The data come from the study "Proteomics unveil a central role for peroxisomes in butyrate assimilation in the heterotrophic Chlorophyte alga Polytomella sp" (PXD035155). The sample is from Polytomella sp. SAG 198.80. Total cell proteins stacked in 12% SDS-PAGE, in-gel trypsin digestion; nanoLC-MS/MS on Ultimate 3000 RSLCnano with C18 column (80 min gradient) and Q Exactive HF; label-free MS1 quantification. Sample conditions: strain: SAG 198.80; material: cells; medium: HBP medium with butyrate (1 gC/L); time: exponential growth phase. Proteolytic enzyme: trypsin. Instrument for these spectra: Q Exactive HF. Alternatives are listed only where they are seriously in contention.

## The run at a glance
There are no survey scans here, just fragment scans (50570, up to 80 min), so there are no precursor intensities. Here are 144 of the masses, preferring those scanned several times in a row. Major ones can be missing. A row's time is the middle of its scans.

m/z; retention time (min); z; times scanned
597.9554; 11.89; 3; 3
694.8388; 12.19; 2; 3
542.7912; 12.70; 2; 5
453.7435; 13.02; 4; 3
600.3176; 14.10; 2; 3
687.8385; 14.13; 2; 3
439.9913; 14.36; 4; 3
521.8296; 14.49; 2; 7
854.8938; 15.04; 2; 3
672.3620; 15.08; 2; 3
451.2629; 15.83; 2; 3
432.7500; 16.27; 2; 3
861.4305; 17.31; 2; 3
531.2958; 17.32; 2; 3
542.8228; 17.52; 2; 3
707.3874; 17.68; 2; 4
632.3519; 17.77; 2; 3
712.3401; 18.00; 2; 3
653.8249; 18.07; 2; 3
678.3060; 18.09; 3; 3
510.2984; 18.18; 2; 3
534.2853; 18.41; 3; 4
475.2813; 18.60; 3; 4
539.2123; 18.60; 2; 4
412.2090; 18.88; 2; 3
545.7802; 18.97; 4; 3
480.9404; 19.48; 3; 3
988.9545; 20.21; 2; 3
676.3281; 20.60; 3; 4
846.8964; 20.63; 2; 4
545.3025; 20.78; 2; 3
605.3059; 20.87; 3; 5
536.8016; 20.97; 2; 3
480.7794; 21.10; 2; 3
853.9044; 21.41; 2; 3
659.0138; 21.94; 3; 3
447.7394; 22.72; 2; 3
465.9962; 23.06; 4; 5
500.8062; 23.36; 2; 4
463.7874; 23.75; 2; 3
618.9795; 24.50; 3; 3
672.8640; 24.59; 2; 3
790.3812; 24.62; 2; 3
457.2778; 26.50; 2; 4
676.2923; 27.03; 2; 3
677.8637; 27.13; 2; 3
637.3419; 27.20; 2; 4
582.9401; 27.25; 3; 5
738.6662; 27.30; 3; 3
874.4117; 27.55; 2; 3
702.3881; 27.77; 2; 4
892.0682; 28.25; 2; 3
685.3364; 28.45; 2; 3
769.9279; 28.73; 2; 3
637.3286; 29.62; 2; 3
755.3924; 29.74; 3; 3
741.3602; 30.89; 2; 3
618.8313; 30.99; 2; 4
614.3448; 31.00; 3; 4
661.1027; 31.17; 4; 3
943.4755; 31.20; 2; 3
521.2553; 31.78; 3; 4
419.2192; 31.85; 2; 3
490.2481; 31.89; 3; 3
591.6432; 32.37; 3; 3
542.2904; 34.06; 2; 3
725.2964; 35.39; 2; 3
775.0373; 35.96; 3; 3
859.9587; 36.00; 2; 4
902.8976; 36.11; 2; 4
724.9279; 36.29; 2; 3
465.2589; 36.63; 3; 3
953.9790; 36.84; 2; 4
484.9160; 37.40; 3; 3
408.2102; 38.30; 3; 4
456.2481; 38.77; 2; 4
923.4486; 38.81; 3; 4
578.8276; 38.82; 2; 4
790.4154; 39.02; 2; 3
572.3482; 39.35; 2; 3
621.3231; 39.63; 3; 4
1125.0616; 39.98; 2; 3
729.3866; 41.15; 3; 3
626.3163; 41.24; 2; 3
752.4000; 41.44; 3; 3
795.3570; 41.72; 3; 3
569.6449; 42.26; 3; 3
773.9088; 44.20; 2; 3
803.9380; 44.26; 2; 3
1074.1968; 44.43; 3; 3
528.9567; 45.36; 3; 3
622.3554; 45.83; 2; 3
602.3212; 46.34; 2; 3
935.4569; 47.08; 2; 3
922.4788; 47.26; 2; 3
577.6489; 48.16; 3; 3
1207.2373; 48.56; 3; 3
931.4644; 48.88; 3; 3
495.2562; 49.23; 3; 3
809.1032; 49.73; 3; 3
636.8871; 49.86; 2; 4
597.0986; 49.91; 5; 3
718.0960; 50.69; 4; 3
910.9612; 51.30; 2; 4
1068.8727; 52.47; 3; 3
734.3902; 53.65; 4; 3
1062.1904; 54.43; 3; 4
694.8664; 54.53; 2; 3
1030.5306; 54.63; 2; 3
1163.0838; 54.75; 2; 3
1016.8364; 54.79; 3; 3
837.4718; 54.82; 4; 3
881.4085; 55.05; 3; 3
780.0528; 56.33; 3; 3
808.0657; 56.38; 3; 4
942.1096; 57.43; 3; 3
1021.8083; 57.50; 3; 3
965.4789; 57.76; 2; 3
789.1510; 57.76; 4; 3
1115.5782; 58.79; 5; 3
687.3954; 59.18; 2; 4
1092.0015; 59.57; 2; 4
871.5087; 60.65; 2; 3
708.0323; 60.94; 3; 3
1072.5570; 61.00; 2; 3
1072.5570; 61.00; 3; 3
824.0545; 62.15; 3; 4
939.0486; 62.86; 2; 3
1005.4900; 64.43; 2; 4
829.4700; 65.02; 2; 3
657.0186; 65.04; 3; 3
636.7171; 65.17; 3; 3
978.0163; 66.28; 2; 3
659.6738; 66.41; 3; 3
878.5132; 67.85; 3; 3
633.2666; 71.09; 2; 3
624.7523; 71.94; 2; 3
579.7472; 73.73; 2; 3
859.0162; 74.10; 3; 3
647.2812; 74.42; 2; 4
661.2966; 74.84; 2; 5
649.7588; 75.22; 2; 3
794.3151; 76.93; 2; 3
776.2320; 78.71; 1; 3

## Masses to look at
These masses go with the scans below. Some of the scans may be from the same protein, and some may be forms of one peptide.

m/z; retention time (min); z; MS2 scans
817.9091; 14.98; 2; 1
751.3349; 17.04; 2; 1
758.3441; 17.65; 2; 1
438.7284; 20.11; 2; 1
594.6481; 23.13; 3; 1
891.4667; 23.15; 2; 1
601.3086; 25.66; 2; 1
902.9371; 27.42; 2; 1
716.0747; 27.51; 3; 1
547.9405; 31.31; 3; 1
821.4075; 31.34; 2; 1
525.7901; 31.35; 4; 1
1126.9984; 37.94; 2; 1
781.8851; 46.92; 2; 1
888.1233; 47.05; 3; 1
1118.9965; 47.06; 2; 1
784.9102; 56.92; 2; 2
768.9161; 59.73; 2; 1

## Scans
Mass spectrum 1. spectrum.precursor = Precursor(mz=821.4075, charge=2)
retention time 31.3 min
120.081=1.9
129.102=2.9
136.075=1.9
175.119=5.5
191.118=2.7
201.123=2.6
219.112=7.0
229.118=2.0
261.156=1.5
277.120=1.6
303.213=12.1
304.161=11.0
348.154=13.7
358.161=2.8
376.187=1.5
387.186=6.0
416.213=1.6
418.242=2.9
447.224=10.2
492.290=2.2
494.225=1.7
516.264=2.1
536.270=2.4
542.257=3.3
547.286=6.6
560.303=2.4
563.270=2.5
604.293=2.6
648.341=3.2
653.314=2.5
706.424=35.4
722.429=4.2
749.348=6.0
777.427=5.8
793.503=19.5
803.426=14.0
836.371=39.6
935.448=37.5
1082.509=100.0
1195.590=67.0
Proposed peptides: {"AFEVIFVSSDKDER": "99%"}
Peak identities:
120.081=1.9 imm(F)
129.102=2.9 unassigned
136.075=1.9 unassigned
175.119=5.5 y1
191.118=2.7 a2
201.123=2.6 internal EV-28
219.112=7.0 b2
229.118=2.0 internal EV
261.156=1.5 unassigned
277.120=1.6 internal FE
303.213=12.1 unassigned
304.161=11.0 y2
348.154=13.7 b3
358.161=2.8 unassigned
376.187=1.5 internal FEV
387.186=6.0 unassigned
416.213=1.6 unassigned
418.242=2.9 unassigned
447.224=10.2 b4
492.290=2.2 unassigned
494.225=1.7 unassigned
516.264=2.1 unassigned
536.270=2.4 unassigned
542.257=3.3 unassigned
547.286=6.6 y4
560.303=2.4 b5
563.270=2.5 unassigned
604.293=2.6 unassigned
648.341=3.2 unassigned
653.314=2.5 unassigned
706.424=35.4 unassigned
722.429=4.2 unassigned
749.348=6.0 unassigned
777.427=5.8 unassigned
793.503=19.5 unassigned
803.426=14.0 unassigned
836.371=39.6 y7
935.448=37.5 y8
1082.509=100.0 y9
1195.590=67.0 y10

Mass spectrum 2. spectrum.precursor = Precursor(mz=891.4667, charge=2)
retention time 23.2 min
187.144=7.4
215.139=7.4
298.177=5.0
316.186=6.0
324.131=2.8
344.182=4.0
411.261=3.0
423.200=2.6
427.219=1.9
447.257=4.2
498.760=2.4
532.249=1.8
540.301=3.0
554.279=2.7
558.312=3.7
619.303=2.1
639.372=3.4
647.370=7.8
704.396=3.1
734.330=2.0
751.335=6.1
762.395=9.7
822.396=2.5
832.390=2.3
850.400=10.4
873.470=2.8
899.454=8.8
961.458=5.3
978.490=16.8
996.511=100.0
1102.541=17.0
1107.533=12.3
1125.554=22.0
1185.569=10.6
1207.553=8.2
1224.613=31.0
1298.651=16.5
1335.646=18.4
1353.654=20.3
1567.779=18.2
Proposed peptides: {"TITLEVEPHDSISNVK": "99%"}
Peak identities:
187.144=7.4 a2
215.139=7.4 b2
298.177=5.0 b3-18
316.186=6.0 b3
324.131=2.8 unassigned
344.182=4.0 internal TLE
411.261=3.0 b4-18
423.200=2.6 unassigned
427.219=1.9 unassigned
447.257=4.2 y4
498.760=2.4 y9^2
532.249=1.8 unassigned
540.301=3.0 b5-18
554.279=2.7 y10-18^2
558.312=3.7 b5
619.303=2.1 unassigned
639.372=3.4 b6-18
647.370=7.8 y6
704.396=3.1 unassigned
734.330=2.0 unassigned
751.335=6.1 unassigned
762.395=9.7 y7
822.396=2.5 unassigned
832.390=2.3 unassigned
850.400=10.4 unassigned
873.470=2.8 unassigned
899.454=8.8 y8
961.458=5.3 unassigned
978.490=16.8 y9-18
996.511=100.0 y9
1102.541=17.0 unassigned
1107.533=12.3 y10-18
1125.554=22.0 y10
1185.569=10.6 unassigned
1207.553=8.2 unassigned
1224.613=31.0 y11
1298.651=16.5 unassigned
1335.646=18.4 y12-18
1353.654=20.3 y12
1567.779=18.2 y14

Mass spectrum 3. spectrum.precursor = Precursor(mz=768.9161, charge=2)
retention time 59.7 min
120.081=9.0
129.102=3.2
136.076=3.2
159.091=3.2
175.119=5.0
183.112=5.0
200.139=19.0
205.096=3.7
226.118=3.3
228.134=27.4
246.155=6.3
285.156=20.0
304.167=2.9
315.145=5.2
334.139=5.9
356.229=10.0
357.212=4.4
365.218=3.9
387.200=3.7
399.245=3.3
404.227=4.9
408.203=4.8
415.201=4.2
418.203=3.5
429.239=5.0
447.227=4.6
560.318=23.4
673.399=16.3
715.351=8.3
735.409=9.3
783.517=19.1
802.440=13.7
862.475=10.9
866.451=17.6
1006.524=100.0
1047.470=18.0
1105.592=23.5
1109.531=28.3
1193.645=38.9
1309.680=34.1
Proposed peptides: {"NLGFVGFELWQVK": "99%"}
Peak identities:
120.081=9.0 imm(F)
129.102=3.2 y1-18
136.076=3.2 unassigned
159.091=3.2 imm(W)
175.119=5.0 unassigned
183.112=5.0 unassigned
200.139=19.0 a2
205.096=3.7 internal GF
226.118=3.3 unassigned
228.134=27.4 b2
246.155=6.3 unassigned
285.156=20.0 b3
304.167=2.9 unassigned
315.145=5.2 internal WQ
334.139=5.9 internal GFE
356.229=10.0 y3-18
357.212=4.4 y3-17
365.218=3.9 unassigned
387.200=3.7 unassigned
399.245=3.3 unassigned
404.227=4.9 unassigned
408.203=4.8 unassigned
415.201=4.2 b4-17
418.203=3.5 unassigned
429.239=5.0 unassigned
447.227=4.6 unassigned
560.318=23.4 y4
673.399=16.3 y5
715.351=8.3 unassigned
735.409=9.3 unassigned
783.517=19.1 unassigned
802.440=13.7 y6
862.475=10.9 unassigned
866.451=17.6 unassigned
1006.524=100.0 y8
1047.470=18.0 unassigned
1105.592=23.5 y9
1109.531=28.3 unassigned
1193.645=38.9 unassigned
1309.680=34.1 y11

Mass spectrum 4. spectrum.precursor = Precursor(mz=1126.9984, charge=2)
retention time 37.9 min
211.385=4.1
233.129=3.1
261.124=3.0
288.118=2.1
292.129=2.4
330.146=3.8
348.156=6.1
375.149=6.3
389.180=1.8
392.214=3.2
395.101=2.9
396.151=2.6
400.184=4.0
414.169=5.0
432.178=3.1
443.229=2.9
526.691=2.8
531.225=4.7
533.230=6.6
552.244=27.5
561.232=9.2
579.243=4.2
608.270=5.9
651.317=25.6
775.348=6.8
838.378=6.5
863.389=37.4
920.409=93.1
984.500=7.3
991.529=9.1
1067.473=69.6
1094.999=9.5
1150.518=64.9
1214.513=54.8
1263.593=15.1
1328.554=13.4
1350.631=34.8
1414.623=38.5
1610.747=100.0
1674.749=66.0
Proposed peptides: {"GFSGETPYSIM[Oxidation]FGPDVC[Carbamidomethyl]GSTK": "99%"}
Peak identities:
211.385=4.1 unassigned
233.129=3.1 internal PY-28
261.124=3.0 internal PY
288.118=2.1 internal GET
292.129=2.4 b3
330.146=3.8 internal PYS-18
348.156=6.1 internal PYS
375.149=6.3 internal SGET
389.180=1.8 unassigned
392.214=3.2 y4
395.101=2.9 unassigned
396.151=2.6 unassigned
400.184=4.0 unassigned
414.169=5.0 unassigned
432.178=3.1 unassigned
443.229=2.9 unassigned
526.691=2.8 unassigned
531.225=4.7 unassigned
533.230=6.6 unassigned
552.244=27.5 y5
561.232=9.2 b6-18
579.243=4.2 b6
608.270=5.9 internal PYSIM[Oxidation]
651.317=25.6 y6
775.348=6.8 unassigned
838.378=6.5 unassigned
863.389=37.4 y8
920.409=93.1 y9
984.500=7.3 unassigned
991.529=9.1 unassigned
1067.473=69.6 y10
1094.999=9.5 precursor-64^2
1150.518=64.9 y11-64
1214.513=54.8 y11
1263.593=15.1 unassigned
1328.554=13.4 unassigned
1350.631=34.8 y13-64
1414.623=38.5 y13
1610.747=100.0 y15-64
1674.749=66.0 y15

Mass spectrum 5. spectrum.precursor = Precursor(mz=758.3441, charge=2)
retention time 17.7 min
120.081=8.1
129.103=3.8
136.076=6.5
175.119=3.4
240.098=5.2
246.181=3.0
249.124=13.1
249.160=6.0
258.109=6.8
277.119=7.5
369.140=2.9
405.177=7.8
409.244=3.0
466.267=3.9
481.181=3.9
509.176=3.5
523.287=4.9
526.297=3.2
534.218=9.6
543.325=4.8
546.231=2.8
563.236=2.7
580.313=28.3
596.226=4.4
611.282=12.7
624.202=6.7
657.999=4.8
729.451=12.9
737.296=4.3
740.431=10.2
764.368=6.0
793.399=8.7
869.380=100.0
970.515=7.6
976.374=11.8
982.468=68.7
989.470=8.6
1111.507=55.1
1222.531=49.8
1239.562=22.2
Proposed peptides: no confident match

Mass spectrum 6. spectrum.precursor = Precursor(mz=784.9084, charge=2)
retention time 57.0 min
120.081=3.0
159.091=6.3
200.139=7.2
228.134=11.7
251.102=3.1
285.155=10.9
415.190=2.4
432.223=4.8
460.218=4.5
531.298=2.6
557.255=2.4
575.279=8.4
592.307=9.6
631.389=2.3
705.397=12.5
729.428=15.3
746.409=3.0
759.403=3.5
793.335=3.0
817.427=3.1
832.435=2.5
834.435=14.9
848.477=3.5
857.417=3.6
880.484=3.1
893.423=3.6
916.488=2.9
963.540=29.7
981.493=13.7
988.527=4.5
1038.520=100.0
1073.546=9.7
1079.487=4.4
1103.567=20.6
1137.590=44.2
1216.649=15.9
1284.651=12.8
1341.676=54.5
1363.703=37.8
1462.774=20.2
Relative to scan 3, this peptide measures about 31.98 Da heavier. The peaks in common include that scan's b2 and b3. Shifted by that mass: scan 3's y4 to 592.31, y5 to 705.40, y6 to 834.44, y8 to 1038.52, y9 to 1137.59.
Proposed peptides: {"NLGFVGFELW[Dioxidation]QVK": "85%"}
Peak identities:
120.081=3.0 imm(F)
159.091=6.3 imm(W)
200.139=7.2 a2
228.134=11.7 b2
251.102=3.1 unassigned
285.155=10.9 b3
415.190=2.4 b4-17
432.223=4.8 b4
460.218=4.5 internal LW[Dioxidation]Q
531.298=2.6 b5
557.255=2.4 unassigned
575.279=8.4 y4-17
592.307=9.6 y4
631.389=2.3 unassigned
705.397=12.5 y5
729.428=15.3 unassigned
746.409=3.0 unassigned
759.403=3.5 unassigned
793.335=3.0 unassigned
817.427=3.1 unassigned
832.435=2.5 unassigned
834.435=14.9 y6
848.477=3.5 unassigned
857.417=3.6 unassigned
880.484=3.1 unassigned
893.423=3.6 unassigned
916.488=2.9 unassigned
963.540=29.7 unassigned
981.493=13.7 y7
988.527=4.5 unassigned
1038.520=100.0 y8
1073.546=9.7 unassigned
1079.487=4.4 unassigned
1103.567=20.6 unassigned
1137.590=44.2 y9
1216.649=15.9 unassigned
1284.651=12.8 y10
1341.676=54.5 y11
1363.703=37.8 unassigned
1462.774=20.2 unassigned

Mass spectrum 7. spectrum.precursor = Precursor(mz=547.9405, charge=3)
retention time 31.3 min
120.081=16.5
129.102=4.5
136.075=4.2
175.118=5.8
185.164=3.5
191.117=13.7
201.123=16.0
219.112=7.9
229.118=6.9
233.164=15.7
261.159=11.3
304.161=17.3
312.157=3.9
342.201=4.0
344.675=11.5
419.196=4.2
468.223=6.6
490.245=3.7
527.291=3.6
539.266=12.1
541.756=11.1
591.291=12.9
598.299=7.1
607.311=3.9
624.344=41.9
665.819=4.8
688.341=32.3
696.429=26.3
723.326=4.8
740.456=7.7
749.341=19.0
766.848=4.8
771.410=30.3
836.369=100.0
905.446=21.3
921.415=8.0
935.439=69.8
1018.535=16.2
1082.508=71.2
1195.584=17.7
The same neutral mass as scan 1, in a different charge state and at about the same time. Recurring here: that scan's b2, y1, y2, y7, y8, y9 and y10.
Proposed peptides: {"AFEVIFVSSDKDER": "99%"}
Peak identities:
120.081=16.5 imm(F)
129.102=4.5 unassigned
136.075=4.2 unassigned
175.118=5.8 y1
185.164=3.5 unassigned
191.117=13.7 a2
201.123=16.0 internal EV-28
219.112=7.9 b2
229.118=6.9 internal EV
233.164=15.7 internal IF-28
261.159=11.3 internal IF
304.161=17.3 y2
312.157=3.9 unassigned
342.201=4.0 internal EVI
344.675=11.5 unassigned
419.196=4.2 unassigned
468.223=6.6 y8^2
490.245=3.7 unassigned
527.291=3.6 unassigned
539.266=12.1 unassigned
541.756=11.1 y9^2
591.291=12.9 unassigned
598.299=7.1 y10^2
607.311=3.9 unassigned
624.344=41.9 unassigned
665.819=4.8 unassigned
688.341=32.3 unassigned
696.429=26.3 unassigned
723.326=4.8 unassigned
740.456=7.7 unassigned
749.341=19.0 y6
766.848=4.8 unassigned
771.410=30.3 unassigned
836.369=100.0 y7
905.446=21.3 unassigned
921.415=8.0 unassigned
935.439=69.8 y8
1018.535=16.2 unassigned
1082.508=71.2 y9
1195.584=17.7 y10

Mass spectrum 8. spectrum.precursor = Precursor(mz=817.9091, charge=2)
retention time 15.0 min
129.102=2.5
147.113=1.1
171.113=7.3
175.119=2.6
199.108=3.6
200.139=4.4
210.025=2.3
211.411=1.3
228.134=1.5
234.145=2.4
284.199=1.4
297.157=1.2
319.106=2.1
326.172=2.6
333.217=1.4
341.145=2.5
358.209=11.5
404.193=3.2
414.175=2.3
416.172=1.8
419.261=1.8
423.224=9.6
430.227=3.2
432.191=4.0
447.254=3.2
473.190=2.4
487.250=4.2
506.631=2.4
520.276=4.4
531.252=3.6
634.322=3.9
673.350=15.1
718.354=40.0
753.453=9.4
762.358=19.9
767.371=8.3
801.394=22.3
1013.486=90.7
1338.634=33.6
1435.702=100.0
Proposed peptides: {"TPPPLDPNEPENVSK with an M+1 precursor": "99%"}
Peak identities:
129.102=2.5 y1-18
147.113=1.1 y1
171.113=7.3 a2
175.119=2.6 unassigned
199.108=3.6 b2
200.139=4.4 unassigned
210.025=2.3 unassigned
211.411=1.3 unassigned
228.134=1.5 unassigned
234.145=2.4 y2
284.199=1.4 unassigned
297.157=1.2 unassigned
319.106=2.1 unassigned
326.172=2.6 internal PLD
333.217=1.4 y3
341.145=2.5 internal PNE
358.209=11.5 unassigned
404.193=3.2 unassigned
414.175=2.3 unassigned
416.172=1.8 unassigned
419.261=1.8 unassigned
423.224=9.6 internal PPLD
430.227=3.2 y4-17
432.191=4.0 unassigned
447.254=3.2 y4
473.190=2.4 unassigned
487.250=4.2 unassigned
506.631=2.4 unassigned
520.276=4.4 internal PPPLD
531.252=3.6 unassigned
634.322=3.9 internal PPLDPN
673.350=15.1 y6
718.354=40.0 y13^2
753.453=9.4 unassigned
762.358=19.9 unassigned
767.371=8.3 unassigned
801.394=22.3 unassigned
1013.486=90.7 y9
1338.634=33.6 unassigned
1435.702=100.0 y13

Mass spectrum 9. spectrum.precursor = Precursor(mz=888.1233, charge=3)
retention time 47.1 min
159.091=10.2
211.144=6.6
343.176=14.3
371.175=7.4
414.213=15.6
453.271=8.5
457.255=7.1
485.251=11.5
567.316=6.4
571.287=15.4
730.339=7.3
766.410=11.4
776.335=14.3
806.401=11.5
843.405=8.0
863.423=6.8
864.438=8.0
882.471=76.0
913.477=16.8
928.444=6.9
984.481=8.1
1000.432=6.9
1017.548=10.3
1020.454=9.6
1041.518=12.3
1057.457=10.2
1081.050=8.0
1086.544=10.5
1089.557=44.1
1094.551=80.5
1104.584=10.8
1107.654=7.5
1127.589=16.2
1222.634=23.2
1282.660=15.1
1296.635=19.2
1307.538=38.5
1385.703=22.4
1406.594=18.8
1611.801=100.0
Proposed peptides: {"GVWAAPLIENPEYKPDPTIYNFK": "99%"}
Peak identities:
159.091=10.2 imm(W)
211.144=6.6 internal PL
343.176=14.3 b3
371.175=7.4 unassigned
414.213=15.6 b4
453.271=8.5 internal PLIE
457.255=7.1 a5
485.251=11.5 b5
567.316=6.4 internal PLIEN
571.287=15.4 y4
730.339=7.3 internal PEYKPD
766.410=11.4 unassigned
776.335=14.3 unassigned
806.401=11.5 y13^2
843.405=8.0 unassigned
863.423=6.8 y14^2
864.438=8.0 unassigned
882.471=76.0 y7
913.477=16.8 unassigned
928.444=6.9 unassigned
984.481=8.1 y16^2
1000.432=6.9 unassigned
1017.548=10.3 unassigned
1020.454=9.6 unassigned
1041.518=12.3 unassigned
1057.457=10.2 unassigned
1081.050=8.0 y18-17^2
1086.544=10.5 unassigned
1089.557=44.1 y18^2
1094.551=80.5 y9
1104.584=10.8 unassigned
1107.654=7.5 unassigned
1127.589=16.2 unassigned
1222.634=23.2 y10
1282.660=15.1 unassigned
1296.635=19.2 unassigned
1307.538=38.5 unassigned
1385.703=22.4 y11
1406.594=18.8 unassigned
1611.801=100.0 y13

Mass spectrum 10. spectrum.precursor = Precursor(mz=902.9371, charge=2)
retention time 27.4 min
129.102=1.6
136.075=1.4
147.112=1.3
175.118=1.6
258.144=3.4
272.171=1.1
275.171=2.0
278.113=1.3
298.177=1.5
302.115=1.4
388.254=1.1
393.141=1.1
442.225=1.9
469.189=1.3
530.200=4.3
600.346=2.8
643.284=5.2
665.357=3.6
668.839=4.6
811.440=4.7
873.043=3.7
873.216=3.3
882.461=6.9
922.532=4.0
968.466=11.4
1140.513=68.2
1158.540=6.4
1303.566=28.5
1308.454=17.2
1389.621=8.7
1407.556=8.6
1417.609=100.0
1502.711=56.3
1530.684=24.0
Proposed peptides: {"[Gln->pyro-Glu]-QLEDERTLGDYNIQK": "99%"}
Peak identities:
129.102=1.6 y1-18
136.075=1.4 imm(Y)
147.112=1.3 y1
175.118=1.6 unassigned
258.144=3.4 y2-17
272.171=1.1 unassigned
275.171=2.0 y2
278.113=1.3 internal YN
298.177=1.5 unassigned
302.115=1.4 unassigned
388.254=1.1 y3
393.141=1.1 unassigned
442.225=1.9 unassigned
469.189=1.3 b4
530.200=4.3 unassigned
600.346=2.8 unassigned
643.284=5.2 b11-18^2
665.357=3.6 y5
668.839=4.6 y11^2
811.440=4.7 unassigned
873.043=3.7 unassigned
873.216=3.3 unassigned
882.461=6.9 unassigned
922.532=4.0 unassigned
968.466=11.4 b8
1140.513=68.2 b10
1158.540=6.4 unassigned
1303.566=28.5 b11
1308.454=17.2 unassigned
1389.621=8.7 a12
1407.556=8.6 unassigned
1417.609=100.0 b12
1502.711=56.3 a13
1530.684=24.0 b13

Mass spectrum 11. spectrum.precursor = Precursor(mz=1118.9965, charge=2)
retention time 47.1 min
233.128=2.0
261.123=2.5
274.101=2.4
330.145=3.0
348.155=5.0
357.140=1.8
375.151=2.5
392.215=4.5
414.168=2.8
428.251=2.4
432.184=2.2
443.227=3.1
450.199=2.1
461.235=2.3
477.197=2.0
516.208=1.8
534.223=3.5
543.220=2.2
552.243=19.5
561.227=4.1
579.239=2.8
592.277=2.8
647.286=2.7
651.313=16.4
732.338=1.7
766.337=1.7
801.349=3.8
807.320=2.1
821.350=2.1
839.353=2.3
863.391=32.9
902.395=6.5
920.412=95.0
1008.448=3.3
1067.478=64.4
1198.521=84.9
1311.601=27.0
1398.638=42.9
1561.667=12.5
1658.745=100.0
Compared with scan 4, the neutral mass is about 16.00 Da lighter. Shared peaks include scan 4's b6, y4, y5, y6, y8, y9 and y10. Moved by the same mass: that scan's y11 to 1198.52, y13 to 1398.64, y15 to 1658.75.
Proposed peptides: {"GFSGETPYSIMFGPDVC[Carbamidomethyl]GSTK": "95%"}
Peak identities:
233.128=2.0 internal PY-28
261.123=2.5 internal PY
274.101=2.4 internal SGE
330.145=3.0 internal PYS-18
348.155=5.0 internal PYS
357.140=1.8 unassigned
375.151=2.5 internal SGET
392.215=4.5 y4
414.168=2.8 unassigned
428.251=2.4 unassigned
432.184=2.2 unassigned
443.227=3.1 unassigned
450.199=2.1 unassigned
461.235=2.3 internal PYSI
477.197=2.0 unassigned
516.208=1.8 unassigned
534.223=3.5 unassigned
543.220=2.2 unassigned
552.243=19.5 y5
561.227=4.1 b6-18
579.239=2.8 b6
592.277=2.8 internal PYSIM
647.286=2.7 unassigned
651.313=16.4 y6
732.338=1.7 unassigned
766.337=1.7 y7
801.349=3.8 unassigned
807.320=2.1 unassigned
821.350=2.1 b8-18
839.353=2.3 b8
863.391=32.9 y8
902.395=6.5 y9-18
920.412=95.0 y9
1008.448=3.3 unassigned
1067.478=64.4 y10
1198.521=84.9 y11
1311.601=27.0 y12
1398.638=42.9 y13
1561.667=12.5 unassigned
1658.745=100.0 y15

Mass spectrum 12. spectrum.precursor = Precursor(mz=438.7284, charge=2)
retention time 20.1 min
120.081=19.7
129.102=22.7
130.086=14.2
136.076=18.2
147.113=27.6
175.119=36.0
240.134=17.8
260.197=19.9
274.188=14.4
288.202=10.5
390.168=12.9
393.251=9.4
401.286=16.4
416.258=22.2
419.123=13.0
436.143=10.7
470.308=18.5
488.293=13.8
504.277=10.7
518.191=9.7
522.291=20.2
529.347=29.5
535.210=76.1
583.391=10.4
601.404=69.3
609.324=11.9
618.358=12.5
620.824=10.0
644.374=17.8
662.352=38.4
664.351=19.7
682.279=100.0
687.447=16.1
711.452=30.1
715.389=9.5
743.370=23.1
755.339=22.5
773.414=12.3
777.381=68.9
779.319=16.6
Proposed peptides: {"VDGMDVLK": "99%"}
Peak identities:
120.081=19.7 unassigned
129.102=22.7 y1-18
130.086=14.2 y1-17
136.076=18.2 unassigned
147.113=27.6 y1
175.119=36.0 unassigned
240.134=17.8 unassigned
260.197=19.9 y2
274.188=14.4 unassigned
288.202=10.5 unassigned
390.168=12.9 unassigned
393.251=9.4 unassigned
401.286=16.4 unassigned
416.258=22.2 unassigned
419.123=13.0 unassigned
436.143=10.7 unassigned
470.308=18.5 unassigned
488.293=13.8 unassigned
504.277=10.7 unassigned
518.191=9.7 b5
522.291=20.2 unassigned
529.347=29.5 unassigned
535.210=76.1 unassigned
583.391=10.4 unassigned
601.404=69.3 unassigned
609.324=11.9 unassigned
618.358=12.5 unassigned
620.824=10.0 unassigned
644.374=17.8 unassigned
662.352=38.4 y6
664.351=19.7 unassigned
682.279=100.0 unassigned
687.447=16.1 unassigned
711.452=30.1 unassigned
715.389=9.5 unassigned
743.370=23.1 unassigned
755.339=22.5 unassigned
773.414=12.3 unassigned
777.381=68.9 y7
779.319=16.6 unassigned

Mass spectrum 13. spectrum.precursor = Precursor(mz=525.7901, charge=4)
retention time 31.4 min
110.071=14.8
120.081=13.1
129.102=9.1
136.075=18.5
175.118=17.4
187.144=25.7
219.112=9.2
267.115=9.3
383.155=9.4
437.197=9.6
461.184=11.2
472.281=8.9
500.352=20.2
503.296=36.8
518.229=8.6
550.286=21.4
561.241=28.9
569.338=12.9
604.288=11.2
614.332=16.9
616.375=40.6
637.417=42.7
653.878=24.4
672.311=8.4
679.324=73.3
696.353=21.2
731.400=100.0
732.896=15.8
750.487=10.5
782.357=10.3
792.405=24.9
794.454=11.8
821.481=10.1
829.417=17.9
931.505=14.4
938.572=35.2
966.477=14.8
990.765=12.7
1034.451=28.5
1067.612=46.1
Proposed peptides: {"TLGDYNIQKESTIHLVLR": "90%"}
Peak identities:
110.071=14.8 imm(H)
120.081=13.1 unassigned
129.102=9.1 unassigned
136.075=18.5 imm(Y)
175.118=17.4 y1
187.144=25.7 a2
219.112=9.2 unassigned
267.115=9.3 unassigned
383.155=9.4 unassigned
437.197=9.6 unassigned
461.184=11.2 unassigned
472.281=8.9 unassigned
500.352=20.2 y4
503.296=36.8 unassigned
518.229=8.6 unassigned
550.286=21.4 unassigned
561.241=28.9 unassigned
569.338=12.9 unassigned
604.288=11.2 unassigned
614.332=16.9 unassigned
616.375=40.6 unassigned
637.417=42.7 y5
653.878=24.4 y11-17^2
672.311=8.4 unassigned
679.324=73.3 unassigned
696.353=21.2 unassigned
731.400=100.0 unassigned
732.896=15.8 unassigned
750.487=10.5 y6
782.357=10.3 unassigned
792.405=24.9 unassigned
794.454=11.8 unassigned
821.481=10.1 unassigned
829.417=17.9 unassigned
931.505=14.4 unassigned
938.572=35.2 y8
966.477=14.8 unassigned
990.765=12.7 unassigned
1034.451=28.5 unassigned
1067.612=46.1 y9

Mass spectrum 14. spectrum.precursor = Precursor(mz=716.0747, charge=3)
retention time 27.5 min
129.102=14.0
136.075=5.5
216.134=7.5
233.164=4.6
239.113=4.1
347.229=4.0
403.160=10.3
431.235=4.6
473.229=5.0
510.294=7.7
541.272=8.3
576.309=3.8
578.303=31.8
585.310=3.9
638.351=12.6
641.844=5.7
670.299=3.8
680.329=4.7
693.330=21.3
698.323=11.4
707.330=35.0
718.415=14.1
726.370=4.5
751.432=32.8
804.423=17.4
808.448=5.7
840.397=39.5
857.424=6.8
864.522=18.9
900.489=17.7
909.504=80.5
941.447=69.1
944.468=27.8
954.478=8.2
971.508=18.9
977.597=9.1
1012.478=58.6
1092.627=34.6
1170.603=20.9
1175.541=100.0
Proposed peptides: {"LSKPIDNTGKDLIIQYTVK": "99%"}
Peak identities:
129.102=14.0 y1-18
136.075=5.5 imm(Y)
216.134=7.5 unassigned
233.164=4.6 unassigned
239.113=4.1 unassigned
347.229=4.0 y3
403.160=10.3 unassigned
431.235=4.6 unassigned
473.229=5.0 unassigned
510.294=7.7 y4
541.272=8.3 unassigned
576.309=3.8 b11-18^2
578.303=31.8 unassigned
585.310=3.9 b11^2
638.351=12.6 y5
641.844=5.7 b12^2
670.299=3.8 unassigned
680.329=4.7 unassigned
693.330=21.3 unassigned
698.323=11.4 unassigned
707.330=35.0 unassigned
718.415=14.1 unassigned
726.370=4.5 unassigned
751.432=32.8 y6
804.423=17.4 y14^2
808.448=5.7 unassigned
840.397=39.5 unassigned
857.424=6.8 unassigned
864.522=18.9 y7
900.489=17.7 b16^2
909.504=80.5 y16^2
941.447=69.1 unassigned
944.468=27.8 unassigned
954.478=8.2 unassigned
971.508=18.9 unassigned
977.597=9.1 y8
1012.478=58.6 unassigned
1092.627=34.6 y9
1170.603=20.9 unassigned
1175.541=100.0 unassigned

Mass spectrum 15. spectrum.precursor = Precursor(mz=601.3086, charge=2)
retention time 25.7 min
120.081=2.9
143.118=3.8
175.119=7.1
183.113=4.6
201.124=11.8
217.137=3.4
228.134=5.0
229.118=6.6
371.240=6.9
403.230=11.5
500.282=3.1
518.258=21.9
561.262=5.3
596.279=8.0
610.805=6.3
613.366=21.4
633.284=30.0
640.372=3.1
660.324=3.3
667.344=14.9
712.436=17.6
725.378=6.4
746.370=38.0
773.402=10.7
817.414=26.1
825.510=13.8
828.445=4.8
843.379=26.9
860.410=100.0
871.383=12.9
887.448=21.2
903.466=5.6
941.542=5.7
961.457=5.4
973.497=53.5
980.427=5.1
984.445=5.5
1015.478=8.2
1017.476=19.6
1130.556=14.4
Proposed peptides: {"EVINLDDVER": "99%"}
Peak identities:
120.081=2.9 unassigned
143.118=3.8 unassigned
175.119=7.1 y1
183.113=4.6 unassigned
201.124=11.8 a2
217.137=3.4 unassigned
228.134=5.0 internal IN
229.118=6.6 b2
371.240=6.9 unassigned
403.230=11.5 y3
500.282=3.1 unassigned
518.258=21.9 y4
561.262=5.3 unassigned
596.279=8.0 unassigned
610.805=6.3 unassigned
613.366=21.4 unassigned
633.284=30.0 y5
640.372=3.1 unassigned
660.324=3.3 unassigned
667.344=14.9 unassigned
712.436=17.6 unassigned
725.378=6.4 unassigned
746.370=38.0 y6
773.402=10.7 unassigned
817.414=26.1 unassigned
825.510=13.8 unassigned
828.445=4.8 unassigned
843.379=26.9 y7-17
860.410=100.0 y7
871.383=12.9 unassigned
887.448=21.2 unassigned
903.466=5.6 unassigned
941.542=5.7 unassigned
961.457=5.4 unassigned
973.497=53.5 y8
980.427=5.1 unassigned
984.445=5.5 unassigned
1015.478=8.2 unassigned
1017.476=19.6 unassigned
1130.556=14.4 unassigned

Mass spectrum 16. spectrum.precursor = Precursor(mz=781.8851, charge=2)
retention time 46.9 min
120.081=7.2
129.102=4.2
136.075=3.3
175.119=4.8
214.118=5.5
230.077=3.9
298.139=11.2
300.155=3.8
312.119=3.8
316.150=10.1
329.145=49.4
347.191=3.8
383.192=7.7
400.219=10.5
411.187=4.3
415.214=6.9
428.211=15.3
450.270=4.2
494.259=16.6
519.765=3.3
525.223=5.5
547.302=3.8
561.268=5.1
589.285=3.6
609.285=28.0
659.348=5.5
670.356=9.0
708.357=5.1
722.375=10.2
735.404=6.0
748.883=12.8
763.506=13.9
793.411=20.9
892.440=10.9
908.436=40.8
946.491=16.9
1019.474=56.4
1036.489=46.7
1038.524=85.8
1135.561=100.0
Proposed peptides: {"VNDVVQDAIDFAEK": "99%"}
Peak identities:
120.081=7.2 imm(F)
129.102=4.2 y1-18
136.075=3.3 unassigned
175.119=4.8 unassigned
214.118=5.5 b2
230.077=3.9 internal ND
298.139=11.2 unassigned
300.155=3.8 internal DAI
312.119=3.8 b3-17
316.150=10.1 unassigned
329.145=49.4 b3
347.191=3.8 y3
383.192=7.7 unassigned
400.219=10.5 a4
411.187=4.3 b4-17
415.214=6.9 unassigned
428.211=15.3 b4
450.270=4.2 unassigned
494.259=16.6 y4
519.765=3.3 unassigned
525.223=5.5 unassigned
547.302=3.8 unassigned
561.268=5.1 unassigned
589.285=3.6 unassigned
609.285=28.0 y5
659.348=5.5 unassigned
670.356=9.0 unassigned
708.357=5.1 unassigned
722.375=10.2 y6
735.404=6.0 unassigned
748.883=12.8 unassigned
763.506=13.9 unassigned
793.411=20.9 y7
892.440=10.9 unassigned
908.436=40.8 y8
946.491=16.9 unassigned
1019.474=56.4 y9-17
1036.489=46.7 y9
1038.524=85.8 unassigned
1135.561=100.0 y10

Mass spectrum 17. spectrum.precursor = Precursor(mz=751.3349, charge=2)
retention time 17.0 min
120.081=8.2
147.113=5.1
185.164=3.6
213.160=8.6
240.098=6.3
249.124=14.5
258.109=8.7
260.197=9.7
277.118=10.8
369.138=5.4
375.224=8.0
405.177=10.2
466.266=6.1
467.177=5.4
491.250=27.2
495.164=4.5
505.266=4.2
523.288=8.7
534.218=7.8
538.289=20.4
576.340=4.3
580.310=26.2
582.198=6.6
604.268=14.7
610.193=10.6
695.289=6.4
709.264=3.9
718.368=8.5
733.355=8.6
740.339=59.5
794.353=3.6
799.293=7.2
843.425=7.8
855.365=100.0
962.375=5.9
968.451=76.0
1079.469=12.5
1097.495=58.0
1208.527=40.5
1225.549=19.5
Proposed peptides: {"FEQEIDC[Carbamidomethyl]GGGYVK": "99%"}
Peak identities:
120.081=8.2 imm(F)
147.113=5.1 y1
185.164=3.6 unassigned
213.160=8.6 unassigned
240.098=6.3 internal EQ-18
249.124=14.5 a2
258.109=8.7 internal EQ
260.197=9.7 unassigned
277.118=10.8 b2
369.138=5.4 unassigned
375.224=8.0 unassigned
405.177=10.2 b3
466.266=6.1 y4
467.177=5.4 unassigned
491.250=27.2 unassigned
495.164=4.5 unassigned
505.266=4.2 unassigned
523.288=8.7 y5
534.218=7.8 b4
538.289=20.4 unassigned
576.340=4.3 unassigned
580.310=26.2 y6
582.198=6.6 unassigned
604.268=14.7 y11-18^2
610.193=10.6 unassigned
695.289=6.4 unassigned
709.264=3.9 unassigned
718.368=8.5 unassigned
733.355=8.6 unassigned
740.339=59.5 y7
794.353=3.6 unassigned
799.293=7.2 unassigned
843.425=7.8 unassigned
855.365=100.0 y8
962.375=5.9 unassigned
968.451=76.0 y9
1079.469=12.5 unassigned
1097.495=58.0 y10
1208.527=40.5 y11-17
1225.549=19.5 y11

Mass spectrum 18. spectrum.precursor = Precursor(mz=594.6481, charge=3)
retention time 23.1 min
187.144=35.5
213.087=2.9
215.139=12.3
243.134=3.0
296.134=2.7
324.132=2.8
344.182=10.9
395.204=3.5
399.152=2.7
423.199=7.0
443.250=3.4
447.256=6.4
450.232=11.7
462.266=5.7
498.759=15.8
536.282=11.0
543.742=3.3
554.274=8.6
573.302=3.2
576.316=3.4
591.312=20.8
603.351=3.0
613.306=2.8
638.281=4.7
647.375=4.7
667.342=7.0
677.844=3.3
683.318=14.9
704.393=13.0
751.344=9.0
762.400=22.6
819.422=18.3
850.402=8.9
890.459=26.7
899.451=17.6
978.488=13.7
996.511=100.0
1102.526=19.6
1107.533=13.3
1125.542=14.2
The same neutral mass as scan 2, in a different charge state and at about the same time. Shared peaks include that scan's b2, y4, y6, y7, y8, y9 and y9^2.
Proposed peptides: {"TITLEVEPHDSISNVK": "90%"}
Peak identities:
187.144=35.5 a2
213.087=2.9 unassigned
215.139=12.3 b2
243.134=3.0 internal LE
296.134=2.7 unassigned
324.132=2.8 unassigned
344.182=10.9 internal TLE
395.204=3.5 unassigned
399.152=2.7 unassigned
423.199=7.0 unassigned
443.250=3.4 internal TLEV
447.256=6.4 y4
450.232=11.7 y8^2
462.266=5.7 unassigned
498.759=15.8 y9^2
536.282=11.0 unassigned
543.742=3.3 unassigned
554.274=8.6 y10-18^2
573.302=3.2 unassigned
576.316=3.4 unassigned
591.312=20.8 unassigned
603.351=3.0 unassigned
613.306=2.8 unassigned
638.281=4.7 unassigned
647.375=4.7 y6
667.342=7.0 unassigned
677.844=3.3 unassigned
683.318=14.9 unassigned
704.393=13.0 unassigned
751.344=9.0 unassigned
762.400=22.6 y7
819.422=18.3 unassigned
850.402=8.9 unassigned
890.459=26.7 unassigned
899.451=17.6 y8
978.488=13.7 unassigned
996.511=100.0 y9
1102.526=19.6 unassigned
1107.533=13.3 y10-18
1125.542=14.2 unassigned

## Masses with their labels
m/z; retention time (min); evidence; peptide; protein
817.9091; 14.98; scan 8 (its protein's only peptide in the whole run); TPPPLDPNEPENVSK with an M+1 precursor; lipoyl synthase (A0A7S0UM62) (rests on one peptide)
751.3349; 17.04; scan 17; FEQEIDC[Carbamidomethyl]GGGYVK; Calreticulin (A0A7S0YGD2)
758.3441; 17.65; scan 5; unlabelled; -
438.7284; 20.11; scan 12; VDGMDVLK; Pyruvate dehydrogenase E1 component subunit alpha (A0A7S0VE74)
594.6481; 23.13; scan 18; TITLEVEPHDSISNVK; Ubiquitin-like domain-containing protein (A0A7S0UQE0)
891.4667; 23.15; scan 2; TITLEVEPHDSISNVK; Ubiquitin-like domain-containing protein (A0A7S0UQE0)
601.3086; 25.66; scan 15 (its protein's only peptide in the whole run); EVINLDDVER; Peptidase M41 domain-containing protein (A0A7S0V0W5) (rests on one peptide)
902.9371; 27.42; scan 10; [Gln->pyro-Glu]-QLEDERTLGDYNIQK; Ubiquitin-like domain-containing protein (A0A7S0UQE0)
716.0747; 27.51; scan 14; LSKPIDNTGKDLIIQYTVK; Calreticulin (A0A7S0YGD2)
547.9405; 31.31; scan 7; AFEVIFVSSDKDER; Thioredoxin domain-containing protein (A0A7S0UU34)
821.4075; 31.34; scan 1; AFEVIFVSSDKDER; Thioredoxin domain-containing protein (A0A7S0UU34)
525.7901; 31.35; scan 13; TLGDYNIQKESTIHLVLR; Ubiquitin-like domain-containing protein (A0A7S0UQE0)
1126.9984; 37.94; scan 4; GFSGETPYSIM[Oxidation]FGPDVC[Carbamidomethyl]GSTK; Calreticulin (A0A7S0YGD2)
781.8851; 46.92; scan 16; VNDVVQDAIDFAEK; Pyruvate dehydrogenase E1 component subunit alpha (A0A7S0VE74)
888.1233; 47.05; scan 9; GVWAAPLIENPEYKPDPTIYNFK; Calreticulin (A0A7S0YGD2)
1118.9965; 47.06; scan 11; GFSGETPYSIMFGPDVC[Carbamidomethyl]GSTK; Calreticulin (A0A7S0YGD2)
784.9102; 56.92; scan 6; NLGFVGFELW[Dioxidation]QVK; Calreticulin (A0A7S0YGD2)
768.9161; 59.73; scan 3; NLGFVGFELWQVK; Calreticulin (A0A7S0YGD2)

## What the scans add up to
- Scans 2, 10, 13 and 18: 3 peptides of Ubiquitin-like domain-containing protein (PPAR00522_LOCUS5464, A0A7S0UQE0, Polytomella parva). These scans cover residues 12-27 and 49-72 of its 128 residues.
- Scans 3, 4, 6, 9, 11, 14 and 17: 5 peptides of Calreticulin (PPAR00522_LOCUS11289, A0A7S0YGD2, Polytomella parva). These scans cover residues 78-109, 121-141 and 287-322 of its 400 residues.
- Scans 12 and 16: 2 peptides of Pyruvate dehydrogenase E1 component subunit alpha (PPAR00522_LOCUS15336, A0A7S0VE74, Polytomella parva). These scans cover residues 301-308 and 387-400 of its 443 residues.